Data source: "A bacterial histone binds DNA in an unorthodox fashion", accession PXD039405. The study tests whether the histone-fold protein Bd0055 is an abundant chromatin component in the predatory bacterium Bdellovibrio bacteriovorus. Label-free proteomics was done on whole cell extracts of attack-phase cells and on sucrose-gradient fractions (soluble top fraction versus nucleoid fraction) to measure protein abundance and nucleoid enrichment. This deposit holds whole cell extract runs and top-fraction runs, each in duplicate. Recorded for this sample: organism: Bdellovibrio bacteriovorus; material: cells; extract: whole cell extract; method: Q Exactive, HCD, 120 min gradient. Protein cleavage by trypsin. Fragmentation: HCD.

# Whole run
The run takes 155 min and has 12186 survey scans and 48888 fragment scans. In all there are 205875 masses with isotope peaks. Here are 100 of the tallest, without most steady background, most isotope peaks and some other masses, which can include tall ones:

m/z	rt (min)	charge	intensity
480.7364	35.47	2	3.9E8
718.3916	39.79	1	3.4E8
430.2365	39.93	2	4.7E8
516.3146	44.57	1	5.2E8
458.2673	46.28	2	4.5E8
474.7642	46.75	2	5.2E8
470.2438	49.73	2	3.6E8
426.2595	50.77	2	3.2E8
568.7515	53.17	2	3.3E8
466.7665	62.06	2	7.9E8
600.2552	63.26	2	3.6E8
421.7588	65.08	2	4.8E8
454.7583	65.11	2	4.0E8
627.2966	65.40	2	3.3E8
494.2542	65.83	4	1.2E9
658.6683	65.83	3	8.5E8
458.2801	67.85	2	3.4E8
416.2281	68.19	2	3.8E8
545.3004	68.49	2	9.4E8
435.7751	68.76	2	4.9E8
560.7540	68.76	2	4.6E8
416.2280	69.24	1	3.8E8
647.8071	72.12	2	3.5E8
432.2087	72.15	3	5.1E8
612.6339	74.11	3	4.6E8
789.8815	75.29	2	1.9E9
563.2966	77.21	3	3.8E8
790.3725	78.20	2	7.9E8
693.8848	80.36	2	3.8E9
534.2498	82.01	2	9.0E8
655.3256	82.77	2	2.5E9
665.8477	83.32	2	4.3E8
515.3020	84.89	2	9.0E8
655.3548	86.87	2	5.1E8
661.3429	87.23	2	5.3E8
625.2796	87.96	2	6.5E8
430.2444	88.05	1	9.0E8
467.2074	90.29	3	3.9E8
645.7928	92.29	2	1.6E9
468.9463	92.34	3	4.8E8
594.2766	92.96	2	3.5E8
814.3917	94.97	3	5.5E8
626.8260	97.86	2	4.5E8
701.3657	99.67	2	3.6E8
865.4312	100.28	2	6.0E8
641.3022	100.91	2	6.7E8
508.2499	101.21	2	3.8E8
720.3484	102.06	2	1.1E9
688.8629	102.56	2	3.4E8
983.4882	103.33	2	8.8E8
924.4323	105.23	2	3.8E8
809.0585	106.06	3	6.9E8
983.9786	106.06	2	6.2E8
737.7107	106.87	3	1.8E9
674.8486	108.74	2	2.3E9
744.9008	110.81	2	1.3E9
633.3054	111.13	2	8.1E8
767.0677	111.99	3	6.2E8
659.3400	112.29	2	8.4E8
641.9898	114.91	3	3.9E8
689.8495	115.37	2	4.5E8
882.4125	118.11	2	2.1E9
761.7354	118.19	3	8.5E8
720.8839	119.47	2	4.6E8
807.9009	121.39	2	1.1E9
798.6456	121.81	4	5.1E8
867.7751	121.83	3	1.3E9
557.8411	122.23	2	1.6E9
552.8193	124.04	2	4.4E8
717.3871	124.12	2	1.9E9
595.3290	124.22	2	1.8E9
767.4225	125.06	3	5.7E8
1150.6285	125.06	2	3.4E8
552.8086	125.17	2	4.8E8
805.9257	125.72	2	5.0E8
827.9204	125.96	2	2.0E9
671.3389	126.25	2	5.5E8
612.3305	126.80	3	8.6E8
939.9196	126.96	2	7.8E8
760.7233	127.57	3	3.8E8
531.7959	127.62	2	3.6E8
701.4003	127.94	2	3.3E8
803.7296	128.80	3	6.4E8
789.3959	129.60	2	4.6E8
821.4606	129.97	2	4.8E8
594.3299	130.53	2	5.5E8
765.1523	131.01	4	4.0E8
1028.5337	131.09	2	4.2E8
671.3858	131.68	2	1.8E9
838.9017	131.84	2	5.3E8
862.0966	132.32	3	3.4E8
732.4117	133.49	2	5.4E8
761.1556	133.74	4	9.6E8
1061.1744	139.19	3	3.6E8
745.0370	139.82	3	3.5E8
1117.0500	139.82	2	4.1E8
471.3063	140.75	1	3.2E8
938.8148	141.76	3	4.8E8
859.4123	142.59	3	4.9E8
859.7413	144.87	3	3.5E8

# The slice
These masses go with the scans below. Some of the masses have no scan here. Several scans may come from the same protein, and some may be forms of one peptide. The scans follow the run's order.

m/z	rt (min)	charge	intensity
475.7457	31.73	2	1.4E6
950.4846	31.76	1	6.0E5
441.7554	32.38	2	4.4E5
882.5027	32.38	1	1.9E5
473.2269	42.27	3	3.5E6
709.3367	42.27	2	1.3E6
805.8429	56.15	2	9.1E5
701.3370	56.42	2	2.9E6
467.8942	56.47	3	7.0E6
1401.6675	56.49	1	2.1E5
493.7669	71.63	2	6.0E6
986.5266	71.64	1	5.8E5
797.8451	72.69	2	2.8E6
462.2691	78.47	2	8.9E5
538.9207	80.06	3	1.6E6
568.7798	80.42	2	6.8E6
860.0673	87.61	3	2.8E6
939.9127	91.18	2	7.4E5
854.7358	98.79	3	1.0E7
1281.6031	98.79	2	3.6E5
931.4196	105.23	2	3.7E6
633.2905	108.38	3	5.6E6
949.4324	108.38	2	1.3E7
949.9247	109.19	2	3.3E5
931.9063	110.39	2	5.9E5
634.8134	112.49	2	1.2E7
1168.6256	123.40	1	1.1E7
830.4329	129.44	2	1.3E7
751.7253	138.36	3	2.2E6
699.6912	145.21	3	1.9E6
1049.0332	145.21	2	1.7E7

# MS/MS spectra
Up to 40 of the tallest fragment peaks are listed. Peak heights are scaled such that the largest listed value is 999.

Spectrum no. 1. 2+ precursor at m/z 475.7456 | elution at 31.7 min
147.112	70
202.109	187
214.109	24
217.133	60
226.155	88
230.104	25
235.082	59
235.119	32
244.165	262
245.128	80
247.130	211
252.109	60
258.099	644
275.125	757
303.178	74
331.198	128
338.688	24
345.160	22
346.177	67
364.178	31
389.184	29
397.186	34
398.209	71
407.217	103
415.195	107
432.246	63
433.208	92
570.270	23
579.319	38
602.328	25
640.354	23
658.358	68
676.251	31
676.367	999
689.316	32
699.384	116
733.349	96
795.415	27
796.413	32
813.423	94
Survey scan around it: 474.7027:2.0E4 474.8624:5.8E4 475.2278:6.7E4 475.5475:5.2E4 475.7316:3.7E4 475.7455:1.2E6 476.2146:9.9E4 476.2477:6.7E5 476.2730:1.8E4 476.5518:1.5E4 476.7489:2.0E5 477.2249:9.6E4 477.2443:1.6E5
Peak identities:
mz,ion
147.112,y1
217.133,int PF-CO
226.155,y2-H2O
235.119,int HP
244.165,y2
245.128,int PF
247.130,a2
275.125,b2
331.198,y3
338.688,y6++
345.160,b6-H2O++
346.177,int PFT
398.209,y7-H2O++
407.217,y7++
432.246,y4
433.208,int PFTS
579.319,y5
658.358,y6-H2O
676.367,y6
689.316,b6-H2O
795.415,y7-H2O
813.423,y7
Ranked matches: {"HHPFTSPK": "99%"}
Protein: Aspartate--tRNA(Asp/Asn) ligase (aspS, Q6MI59)

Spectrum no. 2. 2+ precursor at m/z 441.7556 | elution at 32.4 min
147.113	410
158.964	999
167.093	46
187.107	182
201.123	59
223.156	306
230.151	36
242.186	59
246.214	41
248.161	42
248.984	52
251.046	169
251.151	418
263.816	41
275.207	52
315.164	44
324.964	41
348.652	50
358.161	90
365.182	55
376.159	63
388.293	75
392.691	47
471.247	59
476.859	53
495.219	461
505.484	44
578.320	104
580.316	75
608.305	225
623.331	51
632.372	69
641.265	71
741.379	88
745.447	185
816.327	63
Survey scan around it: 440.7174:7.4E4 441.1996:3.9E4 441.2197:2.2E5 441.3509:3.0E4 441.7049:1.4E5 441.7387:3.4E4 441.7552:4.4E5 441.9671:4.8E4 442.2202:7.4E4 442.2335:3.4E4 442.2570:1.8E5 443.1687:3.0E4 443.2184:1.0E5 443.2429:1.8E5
Peak identities:
mz,ion
147.113,y1
223.156,a2
242.186,int LK
251.151,b2
275.207,y2
358.161,int LED
388.293,y3
471.247,int LEDL
495.219,b4
608.305,b5
745.447,y6
Ranked matches: {"HLEDLKK": "99%"}
Protein: Aspartate--tRNA(Asp/Asn) ligase (aspS, Q6MI59)

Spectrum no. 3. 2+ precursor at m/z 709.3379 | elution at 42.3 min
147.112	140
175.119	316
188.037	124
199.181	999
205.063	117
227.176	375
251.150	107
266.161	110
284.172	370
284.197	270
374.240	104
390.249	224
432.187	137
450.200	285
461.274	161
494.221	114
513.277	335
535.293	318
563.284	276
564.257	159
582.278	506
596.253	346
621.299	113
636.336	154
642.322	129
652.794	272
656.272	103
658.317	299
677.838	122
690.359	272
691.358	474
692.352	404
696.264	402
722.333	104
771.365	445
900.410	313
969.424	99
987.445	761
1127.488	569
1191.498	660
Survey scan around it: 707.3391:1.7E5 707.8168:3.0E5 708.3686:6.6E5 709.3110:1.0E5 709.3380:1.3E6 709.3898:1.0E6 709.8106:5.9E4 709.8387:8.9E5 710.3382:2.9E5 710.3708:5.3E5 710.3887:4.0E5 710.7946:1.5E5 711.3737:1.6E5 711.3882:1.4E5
Peak identities:
mz,ion
147.112,y1
199.181,a2
205.063,int GM[Oxidation]
227.176,b2
266.161,y2-H2O
284.172,y2
284.197,b3
494.221,y8++
513.277,y4
564.257,y10-CH4SO++
596.253,y10++
642.322,y5
652.794,y11++
771.365,y6
900.410,y7
969.424,y8-H2O
987.445,y8
1191.498,y10
Ranked matches: {"LLGM[Oxidation]SEEETQHK": "99%"}
Protein: Aspartate--tRNA(Asp/Asn) ligase (aspS, Q6MI59)

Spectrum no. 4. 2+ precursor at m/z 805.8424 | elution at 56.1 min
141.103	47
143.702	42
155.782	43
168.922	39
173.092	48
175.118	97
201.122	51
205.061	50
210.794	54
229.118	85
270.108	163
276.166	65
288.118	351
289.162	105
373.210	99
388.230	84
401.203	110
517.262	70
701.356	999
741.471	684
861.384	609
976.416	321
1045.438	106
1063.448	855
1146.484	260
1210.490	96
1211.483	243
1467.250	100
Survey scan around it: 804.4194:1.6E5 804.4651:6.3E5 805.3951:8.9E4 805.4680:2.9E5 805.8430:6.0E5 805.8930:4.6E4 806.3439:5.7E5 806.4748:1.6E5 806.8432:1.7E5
Peak identities:
mz,ion
173.092,b2
175.118,y1
201.122,int DL-CO
229.118,int DL
270.108,b3-H2O
288.118,b3
289.162,y2
373.210,a4
388.230,y3
401.203,b4
701.356,y6
861.384,y7
976.416,y8
1045.438,y9-H2O
1063.448,y9
1146.484,y10-CH4SO
1210.490,y10
Ranked matches: {"ATDLM[Oxidation]SDC[Carbamidomethyl]PSEVNR": "99%"}
Protein: Aspartate--tRNA(Asp/Asn) ligase (aspS, Q6MI59)

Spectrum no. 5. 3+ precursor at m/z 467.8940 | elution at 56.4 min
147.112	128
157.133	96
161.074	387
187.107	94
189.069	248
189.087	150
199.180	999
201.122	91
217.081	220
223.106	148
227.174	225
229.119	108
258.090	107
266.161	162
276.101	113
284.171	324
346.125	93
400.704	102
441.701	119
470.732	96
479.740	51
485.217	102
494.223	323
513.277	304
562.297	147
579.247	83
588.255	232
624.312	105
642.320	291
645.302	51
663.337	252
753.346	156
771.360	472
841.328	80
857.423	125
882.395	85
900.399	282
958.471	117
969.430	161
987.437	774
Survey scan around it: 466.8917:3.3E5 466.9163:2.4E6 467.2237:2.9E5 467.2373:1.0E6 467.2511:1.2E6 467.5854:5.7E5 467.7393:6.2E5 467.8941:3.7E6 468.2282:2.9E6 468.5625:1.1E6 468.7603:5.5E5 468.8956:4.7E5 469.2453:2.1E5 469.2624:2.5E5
Relative to scan 3, the neutral mass is about 16.00 Da lighter. Shared peaks include that scan's y1, y2, y4, y5, y6, y7, y8 and y8++. Moved by the same mass, divided by the ion's charge: scan 3's y10++ to 588.255.
Peak identities:
mz,ion
147.112,y1
161.074,int GM-CO
189.069,int GM
189.087,int SE-CO
199.180,a2
217.081,int SE
227.174,b2
258.090,int GMS-H2O
266.161,y2-H2O
276.101,int GMS
284.171,y2
346.125,int SEE
441.701,y7-H2O++
485.217,y8-H2O++
494.223,y8++
513.277,y4
579.247,y10-H2O++
588.255,y10++
624.312,y5-H2O
642.320,y5
753.346,y6-H2O
771.360,y6
882.395,y7-H2O
900.399,y7
969.430,y8-H2O
987.437,y8
Ranked matches: {"LLGMSEEETQHK": "99%"}
Protein: Aspartate--tRNA(Asp/Asn) ligase (aspS, Q6MI59)

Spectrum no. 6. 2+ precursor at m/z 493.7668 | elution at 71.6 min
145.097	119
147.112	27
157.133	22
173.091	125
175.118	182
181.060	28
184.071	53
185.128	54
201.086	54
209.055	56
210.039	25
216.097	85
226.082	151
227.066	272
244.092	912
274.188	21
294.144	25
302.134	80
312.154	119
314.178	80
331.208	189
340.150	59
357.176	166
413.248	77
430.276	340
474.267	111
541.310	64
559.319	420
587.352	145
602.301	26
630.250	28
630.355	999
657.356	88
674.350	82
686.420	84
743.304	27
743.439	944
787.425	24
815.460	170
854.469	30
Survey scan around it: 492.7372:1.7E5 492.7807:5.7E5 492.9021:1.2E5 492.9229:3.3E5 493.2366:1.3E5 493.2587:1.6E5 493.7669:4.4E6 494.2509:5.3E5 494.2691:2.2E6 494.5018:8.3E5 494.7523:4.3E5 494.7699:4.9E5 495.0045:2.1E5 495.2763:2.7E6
Peak identities:
mz,ion
157.133,int LA-CO
173.091,int AE-CO
175.118,y1
185.128,int LA
201.086,int AE
216.097,a2
226.082,b2-H2O
227.066,b2-NH3
244.092,b2
274.188,y2
314.178,y3-NH3
331.208,y3
340.150,b3-NH3
357.176,b3
413.248,y4-NH3
430.276,y4
541.310,y5-H2O
559.319,y5
630.355,y6
743.439,y7
854.469,y8-NH3
Ranked matches: {"DQLAEVGVR": "99%"}
Protein: Aspartate--tRNA(Asp/Asn) ligase (aspS, Q6MI59)

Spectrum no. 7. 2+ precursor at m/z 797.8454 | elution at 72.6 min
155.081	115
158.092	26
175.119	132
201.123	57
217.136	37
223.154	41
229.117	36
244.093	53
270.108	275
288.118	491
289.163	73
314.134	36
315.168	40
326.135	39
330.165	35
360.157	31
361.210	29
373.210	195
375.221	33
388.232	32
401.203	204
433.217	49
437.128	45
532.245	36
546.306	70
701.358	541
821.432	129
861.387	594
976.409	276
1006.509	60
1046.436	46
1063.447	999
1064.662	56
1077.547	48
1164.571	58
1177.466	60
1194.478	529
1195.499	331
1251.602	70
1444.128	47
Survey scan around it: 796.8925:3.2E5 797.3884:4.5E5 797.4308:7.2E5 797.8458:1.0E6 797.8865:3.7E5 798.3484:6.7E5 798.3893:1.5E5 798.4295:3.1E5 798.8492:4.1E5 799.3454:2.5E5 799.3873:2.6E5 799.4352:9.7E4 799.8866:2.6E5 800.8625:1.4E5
Against scan 4, this peptide measures about 15.99 Da lighter. Recurring here: that scan's b4, y1, y2, y3, y6, y7, y8 and y9. Shifted by that mass: that scan's y10 to 1194.478.
Peak identities:
mz,ion
155.081,b2-H2O
158.092,y1-NH3
175.119,y1
201.123,int DL-CO
229.117,int DL
270.108,b3-H2O
288.118,b3
289.163,y2
314.134,int PSE
330.165,int TDL
360.157,int DLM
373.210,a4
388.232,y3
401.203,b4
532.245,b5
701.358,y6
861.387,y7
976.409,y8
1063.447,y9
1177.466,y10-NH3
1194.478,y10
Ranked matches: {"ATDLMSDC[Carbamidomethyl]PSEVNR": "99%"}
Protein: Aspartate--tRNA(Asp/Asn) ligase (aspS, Q6MI59)
Likely co-fragmented peptide: GADVSSAGQGAFAVNSR, 2+, precursor 797.39. Ions: b3 244.093, y10 1006.509, y11 1077.547, y12 1164.571, y13 1251.602

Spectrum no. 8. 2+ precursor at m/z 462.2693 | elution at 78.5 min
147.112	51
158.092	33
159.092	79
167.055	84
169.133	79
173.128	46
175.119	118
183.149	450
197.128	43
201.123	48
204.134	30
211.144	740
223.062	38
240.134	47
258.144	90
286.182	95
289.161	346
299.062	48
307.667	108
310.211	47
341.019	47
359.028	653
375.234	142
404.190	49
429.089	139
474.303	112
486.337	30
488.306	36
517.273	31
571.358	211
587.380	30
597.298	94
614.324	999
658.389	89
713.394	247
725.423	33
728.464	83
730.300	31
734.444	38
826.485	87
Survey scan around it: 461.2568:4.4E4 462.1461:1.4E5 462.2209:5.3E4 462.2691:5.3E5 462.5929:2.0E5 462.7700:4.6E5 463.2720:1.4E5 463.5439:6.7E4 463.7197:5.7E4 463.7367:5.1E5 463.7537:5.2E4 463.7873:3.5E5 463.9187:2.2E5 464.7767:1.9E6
Peak identities: no assignments
Ranked matches: not identified

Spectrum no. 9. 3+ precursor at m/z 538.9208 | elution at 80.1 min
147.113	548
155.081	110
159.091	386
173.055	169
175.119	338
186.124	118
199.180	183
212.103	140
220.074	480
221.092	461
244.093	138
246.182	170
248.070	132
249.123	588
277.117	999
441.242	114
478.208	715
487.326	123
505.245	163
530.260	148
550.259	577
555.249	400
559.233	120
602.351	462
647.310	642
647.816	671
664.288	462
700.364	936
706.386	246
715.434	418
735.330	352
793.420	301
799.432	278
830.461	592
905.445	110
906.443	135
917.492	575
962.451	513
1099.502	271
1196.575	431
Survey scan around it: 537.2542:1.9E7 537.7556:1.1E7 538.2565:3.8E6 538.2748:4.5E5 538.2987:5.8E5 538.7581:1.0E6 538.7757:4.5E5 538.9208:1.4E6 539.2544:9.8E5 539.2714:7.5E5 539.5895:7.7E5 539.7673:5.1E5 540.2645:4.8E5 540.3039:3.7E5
Peak identities:
mz,ion
159.091,imm(W)
175.119,y1
221.092,b2
478.208,y4
550.259,y10++
647.310,y12++
647.816,y12++ iso1
664.288,y5
735.330,y6
962.451,y9
1099.502,y10
1196.575,y11
Ranked matches: {"YGTPPHGGIAWGMDR": "99%"}
Protein: Aspartate--tRNA(Asp/Asn) ligase (aspS, Q6MI59)

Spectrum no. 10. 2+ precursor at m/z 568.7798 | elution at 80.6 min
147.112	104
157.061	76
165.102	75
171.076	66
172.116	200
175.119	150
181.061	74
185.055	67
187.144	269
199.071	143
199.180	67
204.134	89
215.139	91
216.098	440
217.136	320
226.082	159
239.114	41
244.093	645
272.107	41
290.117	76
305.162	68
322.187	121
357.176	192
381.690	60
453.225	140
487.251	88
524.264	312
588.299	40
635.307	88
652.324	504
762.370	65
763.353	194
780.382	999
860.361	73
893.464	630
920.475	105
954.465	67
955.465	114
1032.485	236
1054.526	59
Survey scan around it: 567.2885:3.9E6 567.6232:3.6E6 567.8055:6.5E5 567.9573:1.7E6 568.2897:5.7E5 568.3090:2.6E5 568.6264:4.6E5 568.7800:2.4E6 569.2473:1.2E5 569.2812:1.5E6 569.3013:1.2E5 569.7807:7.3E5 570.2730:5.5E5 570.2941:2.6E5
Peak identities:
mz,ion
175.119,y1
216.098,a2
226.082,b2-H2O
244.093,b2
305.162,y2-NH3
322.187,y2
357.176,b3
453.225,y3
524.264,y4
652.324,y5
763.353,y6-NH3
780.382,y6
893.464,y7
Ranked matches: {"NEIQQAMFR": "99%"}
Protein: Aspartate--tRNA(Asp/Asn) ligase (aspS, Q6MI59)

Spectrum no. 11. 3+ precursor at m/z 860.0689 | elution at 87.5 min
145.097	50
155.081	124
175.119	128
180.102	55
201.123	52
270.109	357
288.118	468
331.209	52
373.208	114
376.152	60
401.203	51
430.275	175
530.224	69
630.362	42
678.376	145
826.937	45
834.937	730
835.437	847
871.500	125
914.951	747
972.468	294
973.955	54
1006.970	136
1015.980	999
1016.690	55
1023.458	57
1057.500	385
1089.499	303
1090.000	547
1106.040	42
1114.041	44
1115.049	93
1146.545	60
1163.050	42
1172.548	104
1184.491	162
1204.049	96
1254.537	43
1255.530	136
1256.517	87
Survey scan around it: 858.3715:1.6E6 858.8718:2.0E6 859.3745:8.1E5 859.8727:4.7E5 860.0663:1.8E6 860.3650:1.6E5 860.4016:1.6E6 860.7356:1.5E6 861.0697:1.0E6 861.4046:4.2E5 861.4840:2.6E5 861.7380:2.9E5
Against scan 4, the neutral mass is about 967.51 Da heavier. Recurring here: scan 4's b3, b4 and y1.
Peak identities:
mz,ion
145.097,a2
155.081,b2-H2O
175.119,y1
270.109,b3-H2O
288.118,b3
331.209,y3
373.208,a4
376.152,int DLM[Oxidation]
401.203,b4
430.275,y4
530.224,b5-H2O
630.362,y6
678.376,y12++
834.937,y15++
835.437,y15++ iso1
871.500,y8
914.951,y16++
972.468,y17++
1006.970,y18-H2O++
1015.980,y18++
1057.500,y19-CH4SO++
1089.499,y19++
1090.000,y19++ iso1
Ranked matches: {"ATDLM[Oxidation]SDC[Carbamidomethyl]PSEVNRDQLAEVGVR": "99%"}
Protein: Aspartate--tRNA(Asp/Asn) ligase (aspS, Q6MI59)

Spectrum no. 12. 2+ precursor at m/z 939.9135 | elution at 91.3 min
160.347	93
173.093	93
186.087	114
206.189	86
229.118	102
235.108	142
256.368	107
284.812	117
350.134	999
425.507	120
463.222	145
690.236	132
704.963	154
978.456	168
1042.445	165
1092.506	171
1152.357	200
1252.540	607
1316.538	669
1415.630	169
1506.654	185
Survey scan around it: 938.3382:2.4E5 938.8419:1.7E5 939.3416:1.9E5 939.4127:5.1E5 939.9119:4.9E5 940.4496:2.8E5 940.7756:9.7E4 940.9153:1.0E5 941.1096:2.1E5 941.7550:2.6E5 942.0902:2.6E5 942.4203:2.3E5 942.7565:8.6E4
Peak identities:
mz,ion
229.118,int DL
235.108,b2
350.134,b3
463.222,b4
1042.445,y10
1092.506,y11-CH4SO
1252.540,y12-CH4SO
1316.538,y12
1415.630,y13
Ranked matches: {"AYDLVC[Carbamidomethyl]NGYEM[Oxidation]GGGSIR as its M+1 isotope": "90%"}
Protein: Aspartate--tRNA(Asp/Asn) ligase (aspS, Q6MI59)

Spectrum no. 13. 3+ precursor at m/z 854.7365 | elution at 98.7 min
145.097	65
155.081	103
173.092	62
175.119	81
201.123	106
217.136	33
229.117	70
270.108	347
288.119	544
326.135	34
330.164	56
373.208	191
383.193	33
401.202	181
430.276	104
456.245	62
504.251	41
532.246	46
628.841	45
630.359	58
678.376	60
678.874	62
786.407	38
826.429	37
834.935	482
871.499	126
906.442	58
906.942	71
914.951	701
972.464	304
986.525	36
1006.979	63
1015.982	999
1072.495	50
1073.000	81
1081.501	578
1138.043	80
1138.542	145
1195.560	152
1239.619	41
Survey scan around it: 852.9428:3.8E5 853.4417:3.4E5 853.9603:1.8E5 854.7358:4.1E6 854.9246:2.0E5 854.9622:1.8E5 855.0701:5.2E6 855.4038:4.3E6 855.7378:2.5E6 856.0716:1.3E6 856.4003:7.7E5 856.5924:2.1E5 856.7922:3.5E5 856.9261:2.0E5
Relative to scan 11, the neutral mass is about 16.00 Da lighter. The peaks in common include that scan's y4, y6, y8, y12++, y15++, y16++, y17++ and y18++. Moved by the same mass, divided by the ion's charge: that scan's y19++ to 1081.501.
Peak identities:
mz,ion
145.097,a2
155.081,b2-H2O
173.092,b2
175.119,y1
201.123,int DL-CO
229.117,int DL
270.108,b3-H2O
288.119,b3
330.164,int TDL
373.208,a4
383.193,b4-H2O
401.202,b4
430.276,y4
504.251,a5
532.246,b5
628.841,y11++
630.359,y6
678.376,y12++
678.874,y12++ iso1
786.407,y14++
826.429,y15-NH3++
834.935,y15++
871.499,y8
906.442,y16-NH3++
906.942,y16-NH3++ iso1
914.951,y16++
972.464,y17++
986.525,y9
1006.979,y18-H2O++
1015.982,y18++
1072.495,y19-H2O++
1073.000,y19-H2O++ iso1
1081.501,y19++
1138.043,y20++
1138.542,y20++ iso1
1195.560,y21++
Ranked matches: {"ATDLMSDC[Carbamidomethyl]PSEVNRDQLAEVGVR": "99%"}
Protein: Aspartate--tRNA(Asp/Asn) ligase (aspS, Q6MI59)

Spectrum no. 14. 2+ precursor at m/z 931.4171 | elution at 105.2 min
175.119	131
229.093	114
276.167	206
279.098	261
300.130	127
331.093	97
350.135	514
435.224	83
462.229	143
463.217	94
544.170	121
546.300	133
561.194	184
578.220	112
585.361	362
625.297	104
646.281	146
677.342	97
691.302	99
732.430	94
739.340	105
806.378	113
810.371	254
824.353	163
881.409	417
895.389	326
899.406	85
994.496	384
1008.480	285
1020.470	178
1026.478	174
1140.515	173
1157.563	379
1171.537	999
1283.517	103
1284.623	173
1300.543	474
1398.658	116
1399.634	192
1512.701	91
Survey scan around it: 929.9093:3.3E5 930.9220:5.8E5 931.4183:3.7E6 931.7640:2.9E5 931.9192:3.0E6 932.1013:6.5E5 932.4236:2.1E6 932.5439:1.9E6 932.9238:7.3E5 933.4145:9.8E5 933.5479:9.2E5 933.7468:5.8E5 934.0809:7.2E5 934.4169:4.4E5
Peak identities:
mz,ion
175.119,y1
350.135,b3
435.224,a4
463.217,b4
546.300,y6
677.342,y7
691.302,y13-H2O++
806.378,y8
1026.478,y10
1140.515,y11
1283.517,y12-NH3
1300.543,y12
1399.634,y13
1512.701,y14
Ranked matches: {"AYDLVC[Carbamidomethyl]NGYEMGGGSIR": "99%"}
Protein: Aspartate--tRNA(Asp/Asn) ligase (aspS, Q6MI59)

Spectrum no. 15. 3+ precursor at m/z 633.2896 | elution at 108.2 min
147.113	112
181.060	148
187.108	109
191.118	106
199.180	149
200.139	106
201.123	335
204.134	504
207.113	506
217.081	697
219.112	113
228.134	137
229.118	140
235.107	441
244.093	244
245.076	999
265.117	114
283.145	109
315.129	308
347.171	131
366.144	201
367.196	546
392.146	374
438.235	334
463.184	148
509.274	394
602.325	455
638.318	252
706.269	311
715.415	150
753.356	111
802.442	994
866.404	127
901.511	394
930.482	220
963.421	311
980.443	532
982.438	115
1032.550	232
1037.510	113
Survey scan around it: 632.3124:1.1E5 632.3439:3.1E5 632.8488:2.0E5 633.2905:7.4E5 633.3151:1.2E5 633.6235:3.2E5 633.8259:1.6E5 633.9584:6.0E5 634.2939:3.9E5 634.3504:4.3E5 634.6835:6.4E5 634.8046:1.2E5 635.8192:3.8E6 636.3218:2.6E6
Peak identities:
mz,ion
147.113,y1
187.108,y2-NH3
191.118,int FA-CO
201.123,int DL-CO
204.134,y2
217.081,a2
219.112,int FA
229.118,int DL
244.093,int QD
245.076,b2
315.129,int AQD
347.171,int FAQ
367.196,y3
392.146,b3
438.235,y4
463.184,b4
509.274,y5
638.318,y6
706.269,b6
866.404,y8
963.421,y9-NH3
980.443,y9
Ranked matches: {"DEFAQDLVNNNEAAYGK": "99%"}
Protein: Aspartate--tRNA(Asp/Asn) ligase (aspS, Q6MI59)
Likely co-fragmented peptide: AYMVSLGIAADR, 2+, precursor 633.83. Ions: b2 235.107, y6 602.325, y7 715.415, y8 802.442, y9 901.511, y10 1032.550

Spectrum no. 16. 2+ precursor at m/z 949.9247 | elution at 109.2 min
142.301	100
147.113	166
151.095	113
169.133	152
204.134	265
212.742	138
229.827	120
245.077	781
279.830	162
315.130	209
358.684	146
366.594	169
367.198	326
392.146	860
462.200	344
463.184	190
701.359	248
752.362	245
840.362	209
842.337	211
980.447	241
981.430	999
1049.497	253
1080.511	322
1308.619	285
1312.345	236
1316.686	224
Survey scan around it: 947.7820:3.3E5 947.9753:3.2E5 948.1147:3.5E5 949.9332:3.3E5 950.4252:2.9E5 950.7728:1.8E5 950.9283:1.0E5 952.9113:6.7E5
Against scan 15, the neutral mass is about 0.99 Da heavier. The peaks in common include scan 15's b2, b3, b4, y1, y2 and y3. Shifted by that mass: scan 15's y9 to 981.430.
Peak identities:
mz,ion
147.113,y1
204.134,y2
245.077,b2
315.130,int AQD
367.198,y3
392.146,b3
462.200,int FAQD
463.184,b4
752.362,y7
981.430,y9
1080.511,y10
1308.619,y12
Ranked matches: {"DEFAQDLVNN[Deamidated]NEAAYGK": "70%", "DEFAQDLVN[Deamidated]NNEAAYGK": "20%", "DEFAQDLVNNN[Deamidated]EAAYGK": "5%"}
The peaks do not settle the modification site.
Protein: Aspartate--tRNA(Asp/Asn) ligase (aspS, Q6MI59)

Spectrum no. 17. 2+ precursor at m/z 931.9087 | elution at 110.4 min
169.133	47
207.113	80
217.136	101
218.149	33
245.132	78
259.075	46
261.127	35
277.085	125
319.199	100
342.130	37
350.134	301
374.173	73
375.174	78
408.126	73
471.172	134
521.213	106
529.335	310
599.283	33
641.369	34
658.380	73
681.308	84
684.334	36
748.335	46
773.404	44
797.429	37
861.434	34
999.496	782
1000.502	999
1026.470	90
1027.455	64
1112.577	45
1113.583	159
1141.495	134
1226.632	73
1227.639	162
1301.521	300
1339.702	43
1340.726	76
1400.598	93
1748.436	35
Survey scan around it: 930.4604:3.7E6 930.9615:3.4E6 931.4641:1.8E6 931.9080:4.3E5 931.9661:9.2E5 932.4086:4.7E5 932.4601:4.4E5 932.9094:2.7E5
Relative to scan 14, this peptide measures about 0.98 Da heavier. Shared peaks include scan 14's b3 and y10. Moved by the same mass: that scan's y11 to 1141.495, y12 to 1301.521, y13 to 1400.598.
Peak identities:
mz,ion
207.113,a2
350.134,b3
748.335,y14-H2O++
1026.470,y10
1141.495,y11
1301.521,y12
1400.598,y13
Ranked matches: {"AYDLVC[Carbamidomethyl]N[Deamidated]GYEMGGGSIR": "70%"}
Protein: Aspartate--tRNA(Asp/Asn) ligase (aspS, Q6MI59), if the peptide is right

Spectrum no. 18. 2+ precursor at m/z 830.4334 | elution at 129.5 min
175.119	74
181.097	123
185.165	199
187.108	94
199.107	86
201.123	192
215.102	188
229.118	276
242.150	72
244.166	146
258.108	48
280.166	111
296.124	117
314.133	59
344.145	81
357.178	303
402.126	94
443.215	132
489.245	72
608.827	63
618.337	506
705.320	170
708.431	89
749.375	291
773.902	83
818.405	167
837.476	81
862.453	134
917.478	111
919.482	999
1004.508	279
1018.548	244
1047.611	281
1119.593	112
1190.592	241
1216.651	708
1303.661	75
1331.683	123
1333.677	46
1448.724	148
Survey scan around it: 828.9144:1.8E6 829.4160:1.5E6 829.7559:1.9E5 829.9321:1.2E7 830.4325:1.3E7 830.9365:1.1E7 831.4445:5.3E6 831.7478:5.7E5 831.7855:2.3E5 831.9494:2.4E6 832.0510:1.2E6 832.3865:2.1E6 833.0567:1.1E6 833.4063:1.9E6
Peak identities:
mz,ion
175.119,y1
181.097,int PT-H2O
187.108,a2
199.107,int PT
201.123,int TV
215.102,b2
229.118,int DI
296.124,int DPT-H2O
314.133,int DPT
344.145,int DID
443.215,b4
608.827,y11++
618.337,y5
749.375,y6
862.453,y7
919.482,y8
1018.548,y9
1119.593,y10
1216.651,y11
1331.683,y12
Ranked matches: {"VDIDPTVGLMPFQAR as its M+1 isotope": "90%"}
Protein: Succinate--CoA ligase [ADP-forming] subunit beta (sucC, Q6MGW1)

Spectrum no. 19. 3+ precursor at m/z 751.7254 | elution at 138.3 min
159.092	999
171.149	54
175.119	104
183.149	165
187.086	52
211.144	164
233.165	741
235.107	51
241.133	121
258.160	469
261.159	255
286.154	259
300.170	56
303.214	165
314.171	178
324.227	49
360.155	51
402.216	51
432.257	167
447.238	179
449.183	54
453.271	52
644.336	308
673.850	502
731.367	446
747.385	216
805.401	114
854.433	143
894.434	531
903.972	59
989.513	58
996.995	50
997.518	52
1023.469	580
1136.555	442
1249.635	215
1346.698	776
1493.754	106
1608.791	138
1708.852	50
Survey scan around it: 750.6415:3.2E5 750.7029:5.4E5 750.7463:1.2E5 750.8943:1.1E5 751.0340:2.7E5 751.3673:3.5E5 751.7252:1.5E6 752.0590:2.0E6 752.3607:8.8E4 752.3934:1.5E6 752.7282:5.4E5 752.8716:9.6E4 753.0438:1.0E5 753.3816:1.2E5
Peak identities:
mz,ion
159.092,imm(W)
175.119,y1
183.149,int PL-CO
211.144,int PL
233.165,a2
258.160,int WV-CO
261.159,b2
286.154,int WV
300.170,int LW
303.214,y2
314.171,int VVD
324.227,int PLL
360.155,int DFP
432.257,y3
447.238,b3
453.271,int PLLE
644.336,y5
673.850,y11++
731.367,y6
747.385,y12++
854.433,y14++
894.434,y7
903.972,y15++
996.995,y16++
1023.469,y8
1136.555,y9
1249.635,y10
1346.698,y11
1493.754,y12
1608.791,y13
Ranked matches: {"FLWVVDFPLLEYSPDEKR": "99%"}
Protein: Aspartate--tRNA(Asp/Asn) ligase (aspS, Q6MI59)

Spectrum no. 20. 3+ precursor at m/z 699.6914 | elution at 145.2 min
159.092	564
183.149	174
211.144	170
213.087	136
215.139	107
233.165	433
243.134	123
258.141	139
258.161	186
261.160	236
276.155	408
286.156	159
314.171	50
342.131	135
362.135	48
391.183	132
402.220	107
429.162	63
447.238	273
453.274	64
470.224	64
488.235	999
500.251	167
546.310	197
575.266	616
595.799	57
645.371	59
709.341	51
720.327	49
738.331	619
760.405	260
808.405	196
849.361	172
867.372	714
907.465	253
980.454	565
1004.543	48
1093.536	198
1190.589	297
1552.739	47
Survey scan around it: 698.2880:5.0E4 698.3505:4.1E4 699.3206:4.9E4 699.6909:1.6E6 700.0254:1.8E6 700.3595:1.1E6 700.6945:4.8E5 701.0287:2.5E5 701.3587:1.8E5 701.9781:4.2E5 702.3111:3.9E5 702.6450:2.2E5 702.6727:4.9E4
Against scan 19, the neutral mass is about 156.10 Da lighter. Shared peaks include scan 19's b2 and b3. Shifted by that mass: scan 19's y3 to 276.155 (y2 here), y5 to 488.235 (y4 here), y6 to 575.266 (y5 here), y7 to 738.331 (y6 here), y8 to 867.372 (y7 here).
Peak identities:
mz,ion
159.092,imm(W)
183.149,int PL-CO
211.144,int PL
213.087,int PD
215.139,int LE-CO
233.165,a2
243.134,int LE
258.141,y2-H2O
258.161,int WV-CO
261.160,b2
276.155,y2
286.156,int WV
314.171,int VVD
342.131,int PDE
391.183,y3
429.162,int SPDE
447.238,b3
470.224,y4-H2O
488.235,y4
500.251,int WVVD
546.310,b4
575.266,y5
595.799,y10++
645.371,b5
720.327,y6-H2O
738.331,y6
760.405,b6
849.361,y7-H2O
867.372,y7
907.465,b7
980.454,y8
1093.536,y9
1190.589,y10
Ranked matches: {"FLWVVDFPLLEYSPDEK": "99%"}
Protein: Aspartate--tRNA(Asp/Asn) ligase (aspS, Q6MI59)

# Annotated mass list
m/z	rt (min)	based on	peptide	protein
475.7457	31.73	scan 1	HHPFTSPK	aspS
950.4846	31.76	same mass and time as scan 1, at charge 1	HHPFTSPK	aspS
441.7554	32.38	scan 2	HLEDLKK	aspS
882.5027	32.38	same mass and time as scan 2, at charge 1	HLEDLKK	aspS
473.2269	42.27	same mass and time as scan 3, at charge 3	LLGM[Oxidation]SEEETQHK	aspS
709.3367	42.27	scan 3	LLGM[Oxidation]SEEETQHK	aspS
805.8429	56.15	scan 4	ATDLM[Oxidation]SDC[Carbamidomethyl]PSEVNR	aspS
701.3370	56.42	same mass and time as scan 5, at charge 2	LLGMSEEETQHK	aspS
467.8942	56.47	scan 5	LLGMSEEETQHK	aspS
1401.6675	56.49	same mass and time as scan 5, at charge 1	LLGMSEEETQHK	aspS
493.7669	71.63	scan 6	DQLAEVGVR	aspS
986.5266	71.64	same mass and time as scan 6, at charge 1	DQLAEVGVR	aspS
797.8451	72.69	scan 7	ATDLMSDC[Carbamidomethyl]PSEVNR	aspS
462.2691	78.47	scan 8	no label	-
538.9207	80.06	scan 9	YGTPPHGGIAWGMDR	aspS
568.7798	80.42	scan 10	NEIQQAMFR	aspS
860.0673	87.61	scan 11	ATDLM[Oxidation]SDC[Carbamidomethyl]PSEVNRDQLAEVGVR	aspS
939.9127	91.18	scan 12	AYDLVC[Carbamidomethyl]NGYEM[Oxidation]GGGSIR as its M+1 isotope	aspS
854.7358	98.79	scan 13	ATDLMSDC[Carbamidomethyl]PSEVNRDQLAEVGVR	aspS
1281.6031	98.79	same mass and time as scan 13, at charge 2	ATDLMSDC[Carbamidomethyl]PSEVNRDQLAEVGVR	aspS
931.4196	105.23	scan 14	AYDLVC[Carbamidomethyl]NGYEMGGGSIR	aspS
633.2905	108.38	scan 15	DEFAQDLVNNNEAAYGK	aspS
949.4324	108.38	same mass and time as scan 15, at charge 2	DEFAQDLVNNNEAAYGK	aspS
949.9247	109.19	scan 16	DEFAQDLVNN[Deamidated]NEAAYGK (site uncertain)	aspS
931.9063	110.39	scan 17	AYDLVC[Carbamidomethyl]N[Deamidated]GYEMGGGSIR (uncertain)	aspS, if the peptide is right
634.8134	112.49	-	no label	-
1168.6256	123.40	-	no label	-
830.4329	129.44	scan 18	VDIDPTVGLMPFQAR as its M+1 isotope	sucC
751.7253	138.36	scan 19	FLWVVDFPLLEYSPDEKR	aspS
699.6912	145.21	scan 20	FLWVVDFPLLEYSPDEK	aspS
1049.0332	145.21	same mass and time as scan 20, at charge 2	FLWVVDFPLLEYSPDEK	aspS

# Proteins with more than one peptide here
- Scans 1, 2, 3, 4, 5, 6, 7, 9, 10, 11, 12, 13, 14, 15, 16, 19 and 20: 12 peptides of Aspartate--tRNA(Asp/Asn) ligase (aspS, Q6MI59). These scans cover residues 467-484, 489-513, 518-534, 538-558, 568-582, 605-627 and 635-641 of its 642 residues. Scan 17 may belong here too.